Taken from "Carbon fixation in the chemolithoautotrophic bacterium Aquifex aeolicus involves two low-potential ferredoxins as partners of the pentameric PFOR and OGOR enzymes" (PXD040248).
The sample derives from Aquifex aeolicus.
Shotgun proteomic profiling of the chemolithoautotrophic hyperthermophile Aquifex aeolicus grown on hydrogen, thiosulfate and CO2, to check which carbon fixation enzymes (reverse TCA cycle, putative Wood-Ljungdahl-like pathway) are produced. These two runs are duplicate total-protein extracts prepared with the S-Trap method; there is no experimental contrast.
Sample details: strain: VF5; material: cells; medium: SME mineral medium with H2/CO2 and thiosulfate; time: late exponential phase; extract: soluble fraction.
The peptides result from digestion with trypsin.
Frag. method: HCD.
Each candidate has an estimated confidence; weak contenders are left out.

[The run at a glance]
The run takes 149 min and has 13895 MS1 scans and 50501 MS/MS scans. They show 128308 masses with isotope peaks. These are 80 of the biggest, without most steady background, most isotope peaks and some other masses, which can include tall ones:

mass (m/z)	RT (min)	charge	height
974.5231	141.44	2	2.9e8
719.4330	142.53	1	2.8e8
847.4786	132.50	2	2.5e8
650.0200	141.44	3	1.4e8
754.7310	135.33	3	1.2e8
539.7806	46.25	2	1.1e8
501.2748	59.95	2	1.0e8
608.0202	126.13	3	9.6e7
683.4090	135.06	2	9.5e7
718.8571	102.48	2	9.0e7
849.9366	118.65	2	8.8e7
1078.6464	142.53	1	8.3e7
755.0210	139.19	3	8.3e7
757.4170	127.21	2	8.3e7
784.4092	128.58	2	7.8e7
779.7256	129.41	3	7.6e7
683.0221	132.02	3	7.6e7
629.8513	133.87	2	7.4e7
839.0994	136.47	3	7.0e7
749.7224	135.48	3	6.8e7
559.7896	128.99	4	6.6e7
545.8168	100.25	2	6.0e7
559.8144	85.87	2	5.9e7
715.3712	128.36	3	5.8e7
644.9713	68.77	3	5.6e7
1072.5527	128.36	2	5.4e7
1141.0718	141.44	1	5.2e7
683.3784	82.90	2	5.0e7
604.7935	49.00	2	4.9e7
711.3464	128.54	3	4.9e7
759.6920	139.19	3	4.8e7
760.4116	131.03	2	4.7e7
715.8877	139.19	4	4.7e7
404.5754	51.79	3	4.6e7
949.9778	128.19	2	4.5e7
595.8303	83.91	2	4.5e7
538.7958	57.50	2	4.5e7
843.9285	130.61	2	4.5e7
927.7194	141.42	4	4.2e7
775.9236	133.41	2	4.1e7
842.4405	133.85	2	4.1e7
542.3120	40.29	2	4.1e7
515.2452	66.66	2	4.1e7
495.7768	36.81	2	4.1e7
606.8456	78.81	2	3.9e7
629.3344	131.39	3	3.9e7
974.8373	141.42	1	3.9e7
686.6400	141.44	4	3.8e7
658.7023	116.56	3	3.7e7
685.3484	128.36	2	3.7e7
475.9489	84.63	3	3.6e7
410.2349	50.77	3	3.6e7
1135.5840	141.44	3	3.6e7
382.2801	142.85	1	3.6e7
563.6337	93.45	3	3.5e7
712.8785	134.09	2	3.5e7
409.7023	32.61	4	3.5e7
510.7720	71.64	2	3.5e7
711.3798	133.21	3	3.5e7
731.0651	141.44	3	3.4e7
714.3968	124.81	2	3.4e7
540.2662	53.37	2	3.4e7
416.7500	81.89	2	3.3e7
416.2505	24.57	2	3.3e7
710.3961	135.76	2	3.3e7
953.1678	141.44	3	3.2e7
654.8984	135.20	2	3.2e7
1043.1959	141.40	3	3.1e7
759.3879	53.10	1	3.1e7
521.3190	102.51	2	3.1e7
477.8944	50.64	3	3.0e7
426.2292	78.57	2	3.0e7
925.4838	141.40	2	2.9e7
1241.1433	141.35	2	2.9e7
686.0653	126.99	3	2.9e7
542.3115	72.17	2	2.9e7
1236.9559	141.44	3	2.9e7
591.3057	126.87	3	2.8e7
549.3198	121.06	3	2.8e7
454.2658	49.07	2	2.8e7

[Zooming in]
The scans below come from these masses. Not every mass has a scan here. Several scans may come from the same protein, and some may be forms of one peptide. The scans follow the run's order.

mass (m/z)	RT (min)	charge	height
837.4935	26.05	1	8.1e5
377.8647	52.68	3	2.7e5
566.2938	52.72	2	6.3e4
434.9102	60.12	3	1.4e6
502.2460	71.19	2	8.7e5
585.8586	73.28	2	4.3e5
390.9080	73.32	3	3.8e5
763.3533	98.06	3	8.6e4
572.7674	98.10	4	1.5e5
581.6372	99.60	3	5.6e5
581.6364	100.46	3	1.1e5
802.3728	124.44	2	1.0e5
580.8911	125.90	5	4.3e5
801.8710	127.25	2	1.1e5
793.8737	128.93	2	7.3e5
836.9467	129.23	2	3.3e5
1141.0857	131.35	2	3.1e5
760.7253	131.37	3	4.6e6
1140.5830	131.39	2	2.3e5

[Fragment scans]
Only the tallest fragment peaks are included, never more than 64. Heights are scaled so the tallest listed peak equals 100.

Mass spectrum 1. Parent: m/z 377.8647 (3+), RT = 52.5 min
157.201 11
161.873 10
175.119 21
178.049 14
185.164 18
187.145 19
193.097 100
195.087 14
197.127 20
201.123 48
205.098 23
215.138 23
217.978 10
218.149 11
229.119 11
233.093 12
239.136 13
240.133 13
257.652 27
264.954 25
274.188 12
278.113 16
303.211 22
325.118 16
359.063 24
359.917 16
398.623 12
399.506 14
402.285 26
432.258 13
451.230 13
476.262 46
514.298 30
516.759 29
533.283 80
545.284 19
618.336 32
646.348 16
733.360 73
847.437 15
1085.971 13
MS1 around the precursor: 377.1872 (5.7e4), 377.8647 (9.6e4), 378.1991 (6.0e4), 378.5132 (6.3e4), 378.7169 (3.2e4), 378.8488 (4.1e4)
Suggested sequence: VADIDWERK
Est. probability: 0.99
Protein: Homoserine dehydrogenase (thrA, O67677)
Fragment assignments:
| m/z | ion |
|---|---|
| 303.211 | y_2 |
| 432.258 | y_3 |
| 618.336 | y_4 |
| 733.360 | y_5 |
| 516.759 | y_8^2 |

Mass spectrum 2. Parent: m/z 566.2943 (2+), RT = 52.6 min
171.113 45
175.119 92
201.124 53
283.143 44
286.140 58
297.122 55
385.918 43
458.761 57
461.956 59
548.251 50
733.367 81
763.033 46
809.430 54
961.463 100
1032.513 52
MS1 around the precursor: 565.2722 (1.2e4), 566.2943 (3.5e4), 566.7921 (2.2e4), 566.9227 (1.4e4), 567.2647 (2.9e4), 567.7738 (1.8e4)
Suggested sequence: VADIDWERK
Est. probability: 0.98
Protein: Homoserine dehydrogenase (thrA, O67677)
Fragment assignments:
| m/z | ion |
|---|---|
| 733.367 | y_5 |
| 961.463 | y_7 |
| 1032.513 | y_8 |
| 171.113 | b_2 |
| 286.140 | b_3 |

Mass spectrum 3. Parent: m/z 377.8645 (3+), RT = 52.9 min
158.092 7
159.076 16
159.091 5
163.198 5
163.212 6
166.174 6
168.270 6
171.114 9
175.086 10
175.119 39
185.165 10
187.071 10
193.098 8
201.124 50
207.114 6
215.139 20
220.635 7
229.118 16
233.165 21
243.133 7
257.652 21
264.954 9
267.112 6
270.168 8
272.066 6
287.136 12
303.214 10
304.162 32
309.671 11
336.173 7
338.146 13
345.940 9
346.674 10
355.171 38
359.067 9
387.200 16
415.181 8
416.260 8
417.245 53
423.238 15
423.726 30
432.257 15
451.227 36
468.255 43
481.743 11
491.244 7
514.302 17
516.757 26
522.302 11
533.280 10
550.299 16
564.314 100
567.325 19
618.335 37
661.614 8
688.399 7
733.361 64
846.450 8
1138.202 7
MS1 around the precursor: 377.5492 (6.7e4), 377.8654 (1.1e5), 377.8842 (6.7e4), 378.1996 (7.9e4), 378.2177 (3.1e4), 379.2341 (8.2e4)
The same precursor as scan 1 and at about the same time. The peaks in common include scan 1's y_2, y_3, y_4, y_5 and y_8^2.
Suggested sequence: VADIDWERK
Est. probability: 0.99
Protein: Homoserine dehydrogenase (thrA, O67677)
Fragment assignments:
| m/z | ion |
|---|---|
| 303.214 | y_2 |
| 432.257 | y_3 |
| 618.335 | y_4 |
| 309.671 | y_4^2 |
| 733.361 | y_5 |
| 846.450 | y_6 |
| 423.726 | y_6^2 |
| 516.757 | y_8^2 |
| 171.114 | b_2 |
| 415.181 | internal-ADID |
| 159.091 | imm. W |

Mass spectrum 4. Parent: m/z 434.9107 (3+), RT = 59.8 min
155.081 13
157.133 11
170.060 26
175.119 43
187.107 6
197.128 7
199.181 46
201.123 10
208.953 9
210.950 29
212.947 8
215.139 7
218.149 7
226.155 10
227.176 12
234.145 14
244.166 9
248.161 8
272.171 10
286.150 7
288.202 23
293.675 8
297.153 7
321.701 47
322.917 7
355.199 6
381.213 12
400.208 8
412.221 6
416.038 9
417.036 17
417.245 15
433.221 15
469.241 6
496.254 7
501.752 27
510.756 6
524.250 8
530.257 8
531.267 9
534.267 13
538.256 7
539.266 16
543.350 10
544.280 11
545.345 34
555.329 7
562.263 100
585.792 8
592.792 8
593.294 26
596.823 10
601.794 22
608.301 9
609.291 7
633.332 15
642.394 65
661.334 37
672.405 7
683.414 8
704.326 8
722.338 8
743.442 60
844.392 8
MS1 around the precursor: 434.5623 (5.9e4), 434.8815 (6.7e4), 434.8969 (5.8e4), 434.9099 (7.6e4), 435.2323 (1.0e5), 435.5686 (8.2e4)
Suggested sequence: REFEVPKELR
Est. probability: 0.99
Protein: Homoserine dehydrogenase (thrA, O67677)
Fragment assignments:
| m/z | ion |
|---|---|
| 175.119 | y_1 |
| 288.202 | y_2 |
| 417.245 | y_3 |
| 545.345 | y_4 |
| 642.394 | y_5 |
| 321.701 | y_5^2 |
| 286.150 | b_2 |
| 433.221 | b_3 |
| 562.263 | b_4 |
| 661.334 | b_5 |
| 534.267 | a_4 |
| 633.332 | a_5 |
| 355.199 | internal-PKE |

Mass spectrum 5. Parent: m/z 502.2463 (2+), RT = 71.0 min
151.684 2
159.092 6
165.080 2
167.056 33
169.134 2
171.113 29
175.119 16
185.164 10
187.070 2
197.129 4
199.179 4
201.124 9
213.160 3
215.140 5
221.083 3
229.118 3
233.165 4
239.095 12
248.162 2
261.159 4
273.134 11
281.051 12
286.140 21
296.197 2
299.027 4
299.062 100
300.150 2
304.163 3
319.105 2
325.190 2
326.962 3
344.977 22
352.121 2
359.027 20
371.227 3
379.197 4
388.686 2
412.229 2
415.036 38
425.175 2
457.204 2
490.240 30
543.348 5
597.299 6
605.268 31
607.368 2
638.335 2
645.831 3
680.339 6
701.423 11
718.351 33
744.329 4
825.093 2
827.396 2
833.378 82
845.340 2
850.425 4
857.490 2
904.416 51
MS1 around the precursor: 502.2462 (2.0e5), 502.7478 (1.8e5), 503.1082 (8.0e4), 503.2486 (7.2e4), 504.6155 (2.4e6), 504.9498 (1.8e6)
Relative to scan 3, this peptide measures about 128.09 Da lighter. The peaks in common include that scan's b_2. Shifted by that mass: that scan's y_2 to 175.119 (y_1 here), y_3 to 304.163 (y_2 here), y_4 to 490.240 (y_3 here), y_5 to 605.268 (y_4 here), y_6 to 718.351 (y_5 here).
Suggested sequence: VADIDWER
Est. probability: 0.99
Protein: Homoserine dehydrogenase (thrA, O67677)
Fragment assignments:
| m/z | ion |
|---|---|
| 175.119 | y_1 |
| 304.163 | y_2 |
| 490.240 | y_3 |
| 605.268 | y_4 |
| 718.351 | y_5 |
| 833.378 | y_6 |
| 904.416 | y_7 |
| 171.113 | b_2 |
| 286.140 | b_3 |
| 187.070 | internal-AD |
| 201.124 | internal-DI-CO |
| 229.118 | internal-DI |
| 159.092 | imm. W |

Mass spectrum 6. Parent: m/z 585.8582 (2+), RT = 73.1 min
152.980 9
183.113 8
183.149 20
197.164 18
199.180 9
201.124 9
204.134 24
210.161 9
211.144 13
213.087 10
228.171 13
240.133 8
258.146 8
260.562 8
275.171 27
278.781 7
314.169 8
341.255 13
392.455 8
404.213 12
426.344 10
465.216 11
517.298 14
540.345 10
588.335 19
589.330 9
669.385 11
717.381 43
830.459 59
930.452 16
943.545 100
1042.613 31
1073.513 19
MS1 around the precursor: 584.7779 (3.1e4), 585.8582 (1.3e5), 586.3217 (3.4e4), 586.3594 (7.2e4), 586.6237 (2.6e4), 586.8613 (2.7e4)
Suggested sequence: KVILEALEAGK
Est. probability: 0.99
Protein: Homoserine dehydrogenase (thrA, O67677)
Fragment assignments:
| m/z | ion |
|---|---|
| 204.134 | y_2 |
| 275.171 | y_3 |
| 404.213 | y_4 |
| 517.298 | y_5 |
| 588.335 | y_6 |
| 717.381 | y_7 |
| 830.459 | y_8 |
| 943.545 | y_9 |
| 1042.613 | y_10 |
| 228.171 | b_2 |
| 341.255 | b_3 |
| 258.146 | y_3-NH3 |
| 210.161 | b_2-H2O |
| 211.144 | b_2-NH3 |
| 314.169 | internal-LEA |

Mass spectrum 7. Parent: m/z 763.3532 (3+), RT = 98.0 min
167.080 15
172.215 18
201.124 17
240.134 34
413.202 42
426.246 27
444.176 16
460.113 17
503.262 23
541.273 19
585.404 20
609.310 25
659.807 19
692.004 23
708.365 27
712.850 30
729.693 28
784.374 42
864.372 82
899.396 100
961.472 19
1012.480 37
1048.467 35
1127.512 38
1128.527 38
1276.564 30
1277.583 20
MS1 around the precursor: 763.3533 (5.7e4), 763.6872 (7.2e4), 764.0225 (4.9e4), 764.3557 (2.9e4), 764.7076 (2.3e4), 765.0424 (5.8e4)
Suggested sequence: EKGYAEADPSLDIDGWDAAHK
Est. probability: 0.90
Protein: Homoserine dehydrogenase (thrA, O67677)
Fragment assignments:
| m/z | ion |
|---|---|
| 426.246 | y_4 |
| 541.273 | y_5 |
| 784.374 | y_7 |
| 899.396 | y_8 |
| 1012.480 | y_9 |
| 1127.512 | y_10 |
| 712.850 | y_13^2 |
| 864.372 | b_8 |
| 1048.467 | b_10 |
| 1276.564 | b_12 |
| 240.134 | b_2-H2O |
| 201.124 | internal-SL |
| 413.202 | internal-DPSL |

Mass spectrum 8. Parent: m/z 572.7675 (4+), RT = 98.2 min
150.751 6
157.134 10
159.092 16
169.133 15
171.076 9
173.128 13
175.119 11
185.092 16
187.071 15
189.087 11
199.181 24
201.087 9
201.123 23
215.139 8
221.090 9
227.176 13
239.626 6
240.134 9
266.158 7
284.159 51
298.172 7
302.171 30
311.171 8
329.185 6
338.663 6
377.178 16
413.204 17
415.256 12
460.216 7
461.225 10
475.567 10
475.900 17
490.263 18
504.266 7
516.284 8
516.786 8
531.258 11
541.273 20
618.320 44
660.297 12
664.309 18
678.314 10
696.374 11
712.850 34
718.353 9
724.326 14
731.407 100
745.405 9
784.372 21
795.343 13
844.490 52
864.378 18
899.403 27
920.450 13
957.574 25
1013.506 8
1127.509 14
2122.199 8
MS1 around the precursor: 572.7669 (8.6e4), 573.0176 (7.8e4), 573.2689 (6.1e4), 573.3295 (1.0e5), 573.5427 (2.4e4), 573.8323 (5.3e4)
The same neutral mass as scan 7, in a different charge state and at about the same time. Recurring here: that scan's b_8, y_5, y_7, y_8, y_10 and y_13^2.
Suggested sequence: EKGYAEADPSLDIDGWDAAHK
Est. probability: 0.90
Protein: Homoserine dehydrogenase (thrA, O67677)
Fragment assignments:
| m/z | ion |
|---|---|
| 541.273 | y_5 |
| 784.372 | y_7 |
| 899.403 | y_8 |
| 1127.509 | y_10 |
| 664.309 | y_12^2 |
| 712.850 | y_13^2 |
| 475.567 | y_13^3 |
| 678.314 | b_6 |
| 864.378 | b_8 |
| 240.134 | b_2-H2O |
| 460.216 | b_4-H2O |
| 531.258 | b_5-H2O |
| 660.297 | b_6-H2O |
| 413.204 | internal-DPSL |
| 159.092 | imm. W |
| 475.900 | y_13^3 M+1 |
Probable co-eluting peptide: STLLLQISDR (2+, m/z 573.33): y_1 175.119, b_2 189.087, b_3 302.171, y_3 377.178, b_4 415.256, y_4 490.263, y_5 618.320, y_6 731.407, y_7 844.490, y_8 957.574

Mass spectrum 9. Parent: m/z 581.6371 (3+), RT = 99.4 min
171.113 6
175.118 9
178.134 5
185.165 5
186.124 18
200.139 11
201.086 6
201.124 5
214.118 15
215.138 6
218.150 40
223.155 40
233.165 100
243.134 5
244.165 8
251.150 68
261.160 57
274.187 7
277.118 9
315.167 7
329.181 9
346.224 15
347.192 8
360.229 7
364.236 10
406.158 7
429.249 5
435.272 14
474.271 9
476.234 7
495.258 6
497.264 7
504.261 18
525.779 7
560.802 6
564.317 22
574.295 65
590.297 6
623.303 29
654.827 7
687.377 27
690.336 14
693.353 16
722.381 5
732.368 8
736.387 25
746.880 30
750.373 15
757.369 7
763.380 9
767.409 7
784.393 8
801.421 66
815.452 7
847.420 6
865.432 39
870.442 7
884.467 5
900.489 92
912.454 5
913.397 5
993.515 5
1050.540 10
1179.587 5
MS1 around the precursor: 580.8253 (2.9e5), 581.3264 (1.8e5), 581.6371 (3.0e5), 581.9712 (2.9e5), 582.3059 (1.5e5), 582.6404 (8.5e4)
Suggested sequence: HLLAEEGKEIFEEAK
Est. probability: 0.99
Protein: Homoserine dehydrogenase (thrA, O67677)
Fragment assignments:
| m/z | ion |
|---|---|
| 218.150 | y_2 |
| 347.192 | y_3 |
| 476.234 | y_4 |
| 623.303 | y_5 |
| 736.387 | y_6 |
| 865.432 | y_7 |
| 993.515 | y_8 |
| 497.264 | y_8^2 |
| 1050.540 | y_9 |
| 525.779 | y_9^2 |
| 1179.587 | y_10 |
| 590.297 | y_10^2 |
| 690.336 | y_12^2 |
| 746.880 | y_13^2 |
| 251.150 | b_2 |
| 364.236 | b_3 |
| 435.272 | b_4 |
| 564.317 | b_5 |
| 693.353 | b_6 |
| 750.373 | b_7 |
| 504.261 | b_9^2 |
| 560.802 | b_10^2 |
| 763.380 | b_13^2 |
| 200.139 | y_2-H2O |
| 201.124 | y_2-NH3 |
| 329.181 | y_3-H2O |
| 847.420 | y_7-H2O |
| 346.224 | b_3-H2O |
| 732.368 | b_7-H2O |
| 495.258 | b_9-H2O^2 |
| 223.155 | a_2 |
| 722.381 | a_7 |
| 186.124 | internal-GK |
| 201.086 | internal-AE |
| 215.138 | internal-EI-CO |
| 243.134 | internal-EI |
| 277.118 | internal-FE |
| 315.167 | internal-EGK |
| 406.158 | internal-FEE |
Probable co-eluting peptide: FIVNIGNEVR (2+, m/z 580.82): y_1 175.118, b_2 261.160, y_2 274.187, b_3 360.229, b_4 474.271, y_5 574.295, y_6 687.377, y_7 801.421, y_8 900.489

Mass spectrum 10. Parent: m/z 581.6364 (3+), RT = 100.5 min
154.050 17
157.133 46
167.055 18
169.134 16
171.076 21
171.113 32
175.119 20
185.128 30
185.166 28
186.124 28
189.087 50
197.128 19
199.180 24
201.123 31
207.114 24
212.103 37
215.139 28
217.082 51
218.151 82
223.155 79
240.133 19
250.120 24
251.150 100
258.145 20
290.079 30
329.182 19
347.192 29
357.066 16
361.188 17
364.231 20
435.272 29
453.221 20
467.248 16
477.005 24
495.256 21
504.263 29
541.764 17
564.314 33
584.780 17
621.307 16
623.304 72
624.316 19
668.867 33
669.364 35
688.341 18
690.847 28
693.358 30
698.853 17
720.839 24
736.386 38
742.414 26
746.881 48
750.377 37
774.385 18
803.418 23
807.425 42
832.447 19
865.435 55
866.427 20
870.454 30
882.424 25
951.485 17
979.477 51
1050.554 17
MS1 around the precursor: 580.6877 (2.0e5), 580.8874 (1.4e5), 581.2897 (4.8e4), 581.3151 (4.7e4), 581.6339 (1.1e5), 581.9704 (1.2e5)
The same precursor as scan 9. The peaks in common include scan 9's b_9^2, y_2, y_3, y_5, y_6, y_7, y_9 and y_13^2.
Suggested sequence: HLLAEEGKEIFEEAK
Est. probability: 0.99
Protein: Homoserine dehydrogenase (thrA, O67677)
Fragment assignments:
| m/z | ion |
|---|---|
| 218.151 | y_2 |
| 347.192 | y_3 |
| 623.304 | y_5 |
| 736.386 | y_6 |
| 865.435 | y_7 |
| 1050.554 | y_9 |
| 746.881 | y_13^2 |
| 803.418 | y_14^2 |
| 251.150 | b_2 |
| 364.231 | b_3 |
| 435.272 | b_4 |
| 564.314 | b_5 |
| 693.358 | b_6 |
| 750.377 | b_7 |
| 504.263 | b_9^2 |
| 698.853 | b_12^2 |
| 201.123 | y_2-NH3 |
| 329.182 | y_3-H2O |
| 495.256 | b_9-H2O^2 |
| 223.155 | a_2 |
| 157.133 | internal-LA-CO |
| 185.128 | internal-LA |
| 186.124 | internal-GK |
| 240.133 | internal-KE-H2O |
| 258.145 | internal-KE |

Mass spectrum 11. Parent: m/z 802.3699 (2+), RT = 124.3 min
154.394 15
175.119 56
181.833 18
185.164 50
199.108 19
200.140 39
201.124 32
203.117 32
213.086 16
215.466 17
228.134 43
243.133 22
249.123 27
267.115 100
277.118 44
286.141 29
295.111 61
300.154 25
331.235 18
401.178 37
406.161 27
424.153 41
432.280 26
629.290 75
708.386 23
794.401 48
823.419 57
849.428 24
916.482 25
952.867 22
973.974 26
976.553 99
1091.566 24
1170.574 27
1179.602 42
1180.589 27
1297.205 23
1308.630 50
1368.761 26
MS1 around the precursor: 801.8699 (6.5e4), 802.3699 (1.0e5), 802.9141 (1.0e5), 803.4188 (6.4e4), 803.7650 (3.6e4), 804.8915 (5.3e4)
Suggested sequence: M[Oxidation]FEENLDFETALK selected as M+1
Est. probability: 0.99
Protein: Homoserine dehydrogenase (thrA, O67677)
Fragment assignments:
| m/z | ion |
|---|---|
| 331.235 | y_3 |
| 432.280 | y_4 |
| 708.386 | y_6 |
| 823.419 | y_7 |
| 1308.630 | y_11 |
| 295.111 | b_2 |
| 424.153 | b_3 |
| 267.115 | a_2 |
| 406.161 | internal-FEE |

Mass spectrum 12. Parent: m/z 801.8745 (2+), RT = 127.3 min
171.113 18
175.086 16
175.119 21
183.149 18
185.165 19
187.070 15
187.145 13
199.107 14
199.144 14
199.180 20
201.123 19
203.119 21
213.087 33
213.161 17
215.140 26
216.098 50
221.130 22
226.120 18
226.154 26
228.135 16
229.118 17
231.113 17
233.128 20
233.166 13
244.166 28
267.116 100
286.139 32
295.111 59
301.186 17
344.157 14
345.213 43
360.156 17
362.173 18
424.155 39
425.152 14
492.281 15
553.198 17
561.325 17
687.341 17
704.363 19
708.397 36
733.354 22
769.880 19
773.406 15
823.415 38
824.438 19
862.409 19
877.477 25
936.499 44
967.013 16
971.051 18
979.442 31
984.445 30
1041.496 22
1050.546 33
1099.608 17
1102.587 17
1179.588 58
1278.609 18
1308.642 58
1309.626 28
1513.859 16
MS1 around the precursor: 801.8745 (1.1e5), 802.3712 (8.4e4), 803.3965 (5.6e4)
Suggested sequence: M[Oxidation]FEENLDFETALK
Est. probability: 0.99
Protein: Homoserine dehydrogenase (thrA, O67677)
Fragment assignments:
| m/z | ion |
|---|---|
| 561.325 | y_5 |
| 708.397 | y_6 |
| 823.415 | y_7 |
| 936.499 | y_8 |
| 1050.546 | y_9 |
| 1179.588 | y_10 |
| 1308.642 | y_11 |
| 295.111 | b_2 |
| 424.155 | b_3 |
| 553.198 | b_4 |
| 231.113 | b_2-CH4SO |
| 360.156 | b_3-CH4SO |
| 267.116 | a_2 |

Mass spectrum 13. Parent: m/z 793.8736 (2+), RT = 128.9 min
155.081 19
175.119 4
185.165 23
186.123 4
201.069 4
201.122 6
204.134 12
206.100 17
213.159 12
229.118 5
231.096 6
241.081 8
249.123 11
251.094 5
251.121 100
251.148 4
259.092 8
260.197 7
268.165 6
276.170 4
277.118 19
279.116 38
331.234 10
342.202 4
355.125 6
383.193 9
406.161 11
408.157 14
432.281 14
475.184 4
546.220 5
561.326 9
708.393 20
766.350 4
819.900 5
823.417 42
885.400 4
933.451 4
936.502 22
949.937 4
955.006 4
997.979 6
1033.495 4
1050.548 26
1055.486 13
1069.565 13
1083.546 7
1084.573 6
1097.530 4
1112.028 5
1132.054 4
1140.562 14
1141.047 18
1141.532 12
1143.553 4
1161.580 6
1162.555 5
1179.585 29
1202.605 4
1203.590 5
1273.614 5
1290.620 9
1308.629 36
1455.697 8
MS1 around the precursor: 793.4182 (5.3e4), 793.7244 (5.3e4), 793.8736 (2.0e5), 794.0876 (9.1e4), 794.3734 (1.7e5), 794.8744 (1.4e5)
Compared with scan 12, the neutral mass is about 16.00 Da lighter. Recurring here: that scan's y_5, y_6, y_7, y_8, y_9, y_10 and y_11. Moved by the same mass: that scan's b_2 to 279.116, b_3 to 408.157.
Suggested sequence: MFEENLDFETALK
Est. probability: 0.99
Protein: Homoserine dehydrogenase (thrA, O67677)
Fragment assignments:
| m/z | ion |
|---|---|
| 260.197 | y_2 |
| 331.234 | y_3 |
| 432.281 | y_4 |
| 561.326 | y_5 |
| 708.393 | y_6 |
| 823.417 | y_7 |
| 936.502 | y_8 |
| 1050.548 | y_9 |
| 1179.585 | y_10 |
| 1308.629 | y_11 |
| 1455.697 | y_12 |
| 279.116 | b_2 |
| 408.157 | b_3 |
| 1161.580 | y_10-H2O |
| 1162.555 | y_10-NH3 |
| 1290.620 | y_11-H2O |
| 251.121 | a_2 |
| 201.122 | internal-LD-CO |
| 229.118 | internal-LD |
| 231.096 | internal-ET |
| 241.081 | internal-EE-H2O |
| 249.123 | internal-FE-CO |
| 259.092 | internal-EE |
| 277.118 | internal-FE |
| 406.161 | internal-FEE |

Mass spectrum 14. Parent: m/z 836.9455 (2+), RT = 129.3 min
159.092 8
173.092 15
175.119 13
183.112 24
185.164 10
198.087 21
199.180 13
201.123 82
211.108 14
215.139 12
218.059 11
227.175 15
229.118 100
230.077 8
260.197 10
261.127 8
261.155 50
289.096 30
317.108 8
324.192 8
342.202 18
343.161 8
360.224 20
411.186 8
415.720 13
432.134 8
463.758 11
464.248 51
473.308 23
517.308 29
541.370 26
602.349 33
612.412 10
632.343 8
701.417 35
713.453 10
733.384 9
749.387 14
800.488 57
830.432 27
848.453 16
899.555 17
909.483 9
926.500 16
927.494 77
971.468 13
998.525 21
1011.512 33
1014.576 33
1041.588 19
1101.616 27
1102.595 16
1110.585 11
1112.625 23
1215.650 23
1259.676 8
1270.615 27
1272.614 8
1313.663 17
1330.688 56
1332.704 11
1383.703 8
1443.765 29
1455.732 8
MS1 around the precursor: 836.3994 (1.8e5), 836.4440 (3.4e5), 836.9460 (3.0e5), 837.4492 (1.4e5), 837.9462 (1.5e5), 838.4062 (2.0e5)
Suggested sequence: EVIDNSDVVVELVGGK selected as M+1
Est. probability: 0.99
Protein: Homoserine dehydrogenase (thrA, O67677)
Fragment assignments:
| m/z | ion |
|---|---|
| 261.155 | y_3 |
| 360.224 | y_4 |
| 473.308 | y_5 |
| 602.349 | y_6 |
| 701.417 | y_7 |
| 800.488 | y_8 |
| 899.555 | y_9 |
| 1014.576 | y_10 |
| 1101.616 | y_11 |
| 1215.650 | y_12 |
| 1330.688 | y_13 |
| 1443.765 | y_14 |
| 229.118 | b_2 |
| 342.202 | b_3 |
| 971.468 | b_9 |
| 1313.663 | y_13-NH3 |
| 211.108 | b_2-H2O |
| 324.192 | b_3-H2O |
| 201.123 | a_2 |
| 230.077 | internal-DN |
| 317.108 | internal-DNS |
| 343.161 | internal-IDN |
| 432.134 | internal-DNSD |

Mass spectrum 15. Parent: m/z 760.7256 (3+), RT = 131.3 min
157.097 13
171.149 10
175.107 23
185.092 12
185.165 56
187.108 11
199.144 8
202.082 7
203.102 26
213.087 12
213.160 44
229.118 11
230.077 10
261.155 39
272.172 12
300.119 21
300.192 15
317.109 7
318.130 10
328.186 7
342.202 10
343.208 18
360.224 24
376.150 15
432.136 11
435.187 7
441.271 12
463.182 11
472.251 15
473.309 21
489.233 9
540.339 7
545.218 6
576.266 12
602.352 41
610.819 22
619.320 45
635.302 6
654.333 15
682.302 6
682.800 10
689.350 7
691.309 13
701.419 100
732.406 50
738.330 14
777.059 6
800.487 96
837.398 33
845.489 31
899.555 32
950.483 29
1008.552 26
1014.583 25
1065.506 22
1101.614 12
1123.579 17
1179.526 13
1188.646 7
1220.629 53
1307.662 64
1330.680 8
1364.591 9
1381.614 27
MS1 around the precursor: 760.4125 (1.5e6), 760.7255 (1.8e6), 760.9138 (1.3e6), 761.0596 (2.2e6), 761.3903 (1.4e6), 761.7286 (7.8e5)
Suggested sequence: TTDYKEVIDNSDVVVELVGGK
Est. probability: 0.99
Protein: Homoserine dehydrogenase (thrA, O67677)
Fragment assignments:
| m/z | ion |
|---|---|
| 261.155 | y_3 |
| 360.224 | y_4 |
| 473.309 | y_5 |
| 602.352 | y_6 |
| 701.419 | y_7 |
| 800.487 | y_8 |
| 899.555 | y_9 |
| 1014.583 | y_10 |
| 1101.614 | y_11 |
| 1330.680 | y_13 |
| 203.102 | b_2 |
| 318.130 | b_3 |
| 738.330 | b_6 |
| 837.398 | b_7 |
| 950.483 | b_8 |
| 1065.506 | b_9 |
| 1381.614 | b_12 |
| 691.309 | b_12^2 |
| 187.108 | y_2-NH3 |
| 185.092 | b_2-H2O |
| 300.119 | b_3-H2O |
| 463.182 | b_4-H2O |
| 1364.591 | b_12-NH3 |
| 682.302 | b_12-H2O^2 |
| 682.800 | b_12-NH3^2 |
| 175.107 | a_2 |
| 157.097 | internal-VG |
| 171.149 | internal-VV-CO |
| 199.144 | internal-VV |
| 202.082 | internal-NS |
| 229.118 | internal-EV |
| 230.077 | internal-DN |
| 317.109 | internal-DNS |
| 328.186 | internal-VID |
| 342.202 | internal-EVI |
| 432.136 | internal-DNSD |
| 441.271 | internal-VVEL |
Probable co-eluting peptide: IVSPDYLLFEAPR (2+, m/z 760.41): b_2 213.160, y_2 272.172, b_3 300.192, y_3 343.208, y_4 472.251, y_5 619.320, y_6 732.406, y_7 845.489, y_8 1008.552, y_9 1123.579, y_10 1220.629, y_11 1307.662

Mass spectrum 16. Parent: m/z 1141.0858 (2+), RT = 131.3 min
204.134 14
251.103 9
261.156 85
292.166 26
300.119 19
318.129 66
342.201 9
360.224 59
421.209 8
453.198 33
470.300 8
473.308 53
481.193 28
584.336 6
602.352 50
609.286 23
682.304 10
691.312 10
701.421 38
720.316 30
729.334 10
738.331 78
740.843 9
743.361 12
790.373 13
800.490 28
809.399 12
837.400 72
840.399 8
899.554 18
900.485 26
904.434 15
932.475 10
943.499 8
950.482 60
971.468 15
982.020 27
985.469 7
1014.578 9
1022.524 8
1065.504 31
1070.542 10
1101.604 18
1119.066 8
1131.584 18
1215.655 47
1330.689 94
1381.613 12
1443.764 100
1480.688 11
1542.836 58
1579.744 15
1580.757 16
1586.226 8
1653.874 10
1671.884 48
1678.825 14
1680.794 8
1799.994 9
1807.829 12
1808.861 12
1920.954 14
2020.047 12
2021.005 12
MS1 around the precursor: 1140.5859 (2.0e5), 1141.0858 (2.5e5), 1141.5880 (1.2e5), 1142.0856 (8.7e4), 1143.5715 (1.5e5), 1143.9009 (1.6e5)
Suggested sequence: TTDYKEVIDNSDVVVELVGGK selected as M+1
Est. probability: 0.99
Protein: Homoserine dehydrogenase (thrA, O67677)
Fragment assignments:
| m/z | ion |
|---|---|
| 204.134 | y_2 |
| 261.156 | y_3 |
| 360.224 | y_4 |
| 473.308 | y_5 |
| 602.352 | y_6 |
| 701.421 | y_7 |
| 800.490 | y_8 |
| 899.554 | y_9 |
| 1014.578 | y_10 |
| 1101.604 | y_11 |
| 1215.655 | y_12 |
| 1330.689 | y_13 |
| 1443.764 | y_14 |
| 1542.836 | y_15 |
| 1671.884 | y_16 |
| 1799.994 | y_17 |
| 900.485 | y_17^2 |
| 982.020 | y_18^2 |
| 318.129 | b_3 |
| 481.193 | b_4 |
| 609.286 | b_5 |
| 738.331 | b_6 |
| 837.400 | b_7 |
| 950.482 | b_8 |
| 1065.504 | b_9 |
| 1381.613 | b_12 |
| 691.312 | b_12^2 |
| 1480.688 | b_13 |
| 740.843 | b_13^2 |
| 1579.744 | b_14 |
| 790.373 | b_14^2 |
| 1678.825 | b_15 |
| 904.434 | b_16^2 |
| 1920.954 | b_17 |
| 584.336 | y_6-H2O |
| 1653.874 | y_16-H2O |
| 300.119 | b_3-H2O |
| 720.316 | b_6-H2O |
| 932.475 | b_8-H2O |
| 682.304 | b_12-H2O^2 |
| 453.198 | a_4 |
| 809.399 | a_7 |
| 1131.584 | p-H2O^2 |
| 292.166 | internal-YK |
| 342.201 | internal-EVI |
| 421.209 | internal-YKE |
| 470.300 | internal-KEVI |
| 1580.757 | b_14 M+1 |

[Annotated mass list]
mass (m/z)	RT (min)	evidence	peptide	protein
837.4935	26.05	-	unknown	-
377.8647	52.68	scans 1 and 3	VADIDWERK	thrA
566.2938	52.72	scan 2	VADIDWERK	thrA
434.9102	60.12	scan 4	REFEVPKELR	thrA
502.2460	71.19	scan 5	VADIDWER	thrA
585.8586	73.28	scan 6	KVILEALEAGK	thrA
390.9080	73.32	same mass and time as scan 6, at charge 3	KVILEALEAGK	thrA
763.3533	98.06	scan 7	EKGYAEADPSLDIDGWDAAHK	thrA
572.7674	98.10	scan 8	EKGYAEADPSLDIDGWDAAHK	thrA
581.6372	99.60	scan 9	HLLAEEGKEIFEEAK	thrA
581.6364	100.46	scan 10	HLLAEEGKEIFEEAK	thrA
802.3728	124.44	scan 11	M[Oxidation]FEENLDFETALK selected as M+1	thrA
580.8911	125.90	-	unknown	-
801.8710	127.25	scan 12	M[Oxidation]FEENLDFETALK	thrA
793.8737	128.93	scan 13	MFEENLDFETALK	thrA
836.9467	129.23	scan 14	EVIDNSDVVVELVGGK selected as M+1	thrA
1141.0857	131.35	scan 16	TTDYKEVIDNSDVVVELVGGK selected as M+1	thrA
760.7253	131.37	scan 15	TTDYKEVIDNSDVVVELVGGK	thrA
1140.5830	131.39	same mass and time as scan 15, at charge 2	TTDYKEVIDNSDVVVELVGGK	thrA

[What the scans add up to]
- Scans 1, 2, 3, 4, 5, 6, 7, 8, 9, 10, 11, 12, 13, 14, 15 and 16: 9 peptides of Homoserine dehydrogenase (thrA, O67677). These scans cover residues 42-81, 86-96, 104-118, 167-179 and 183-203 of its 435 residues.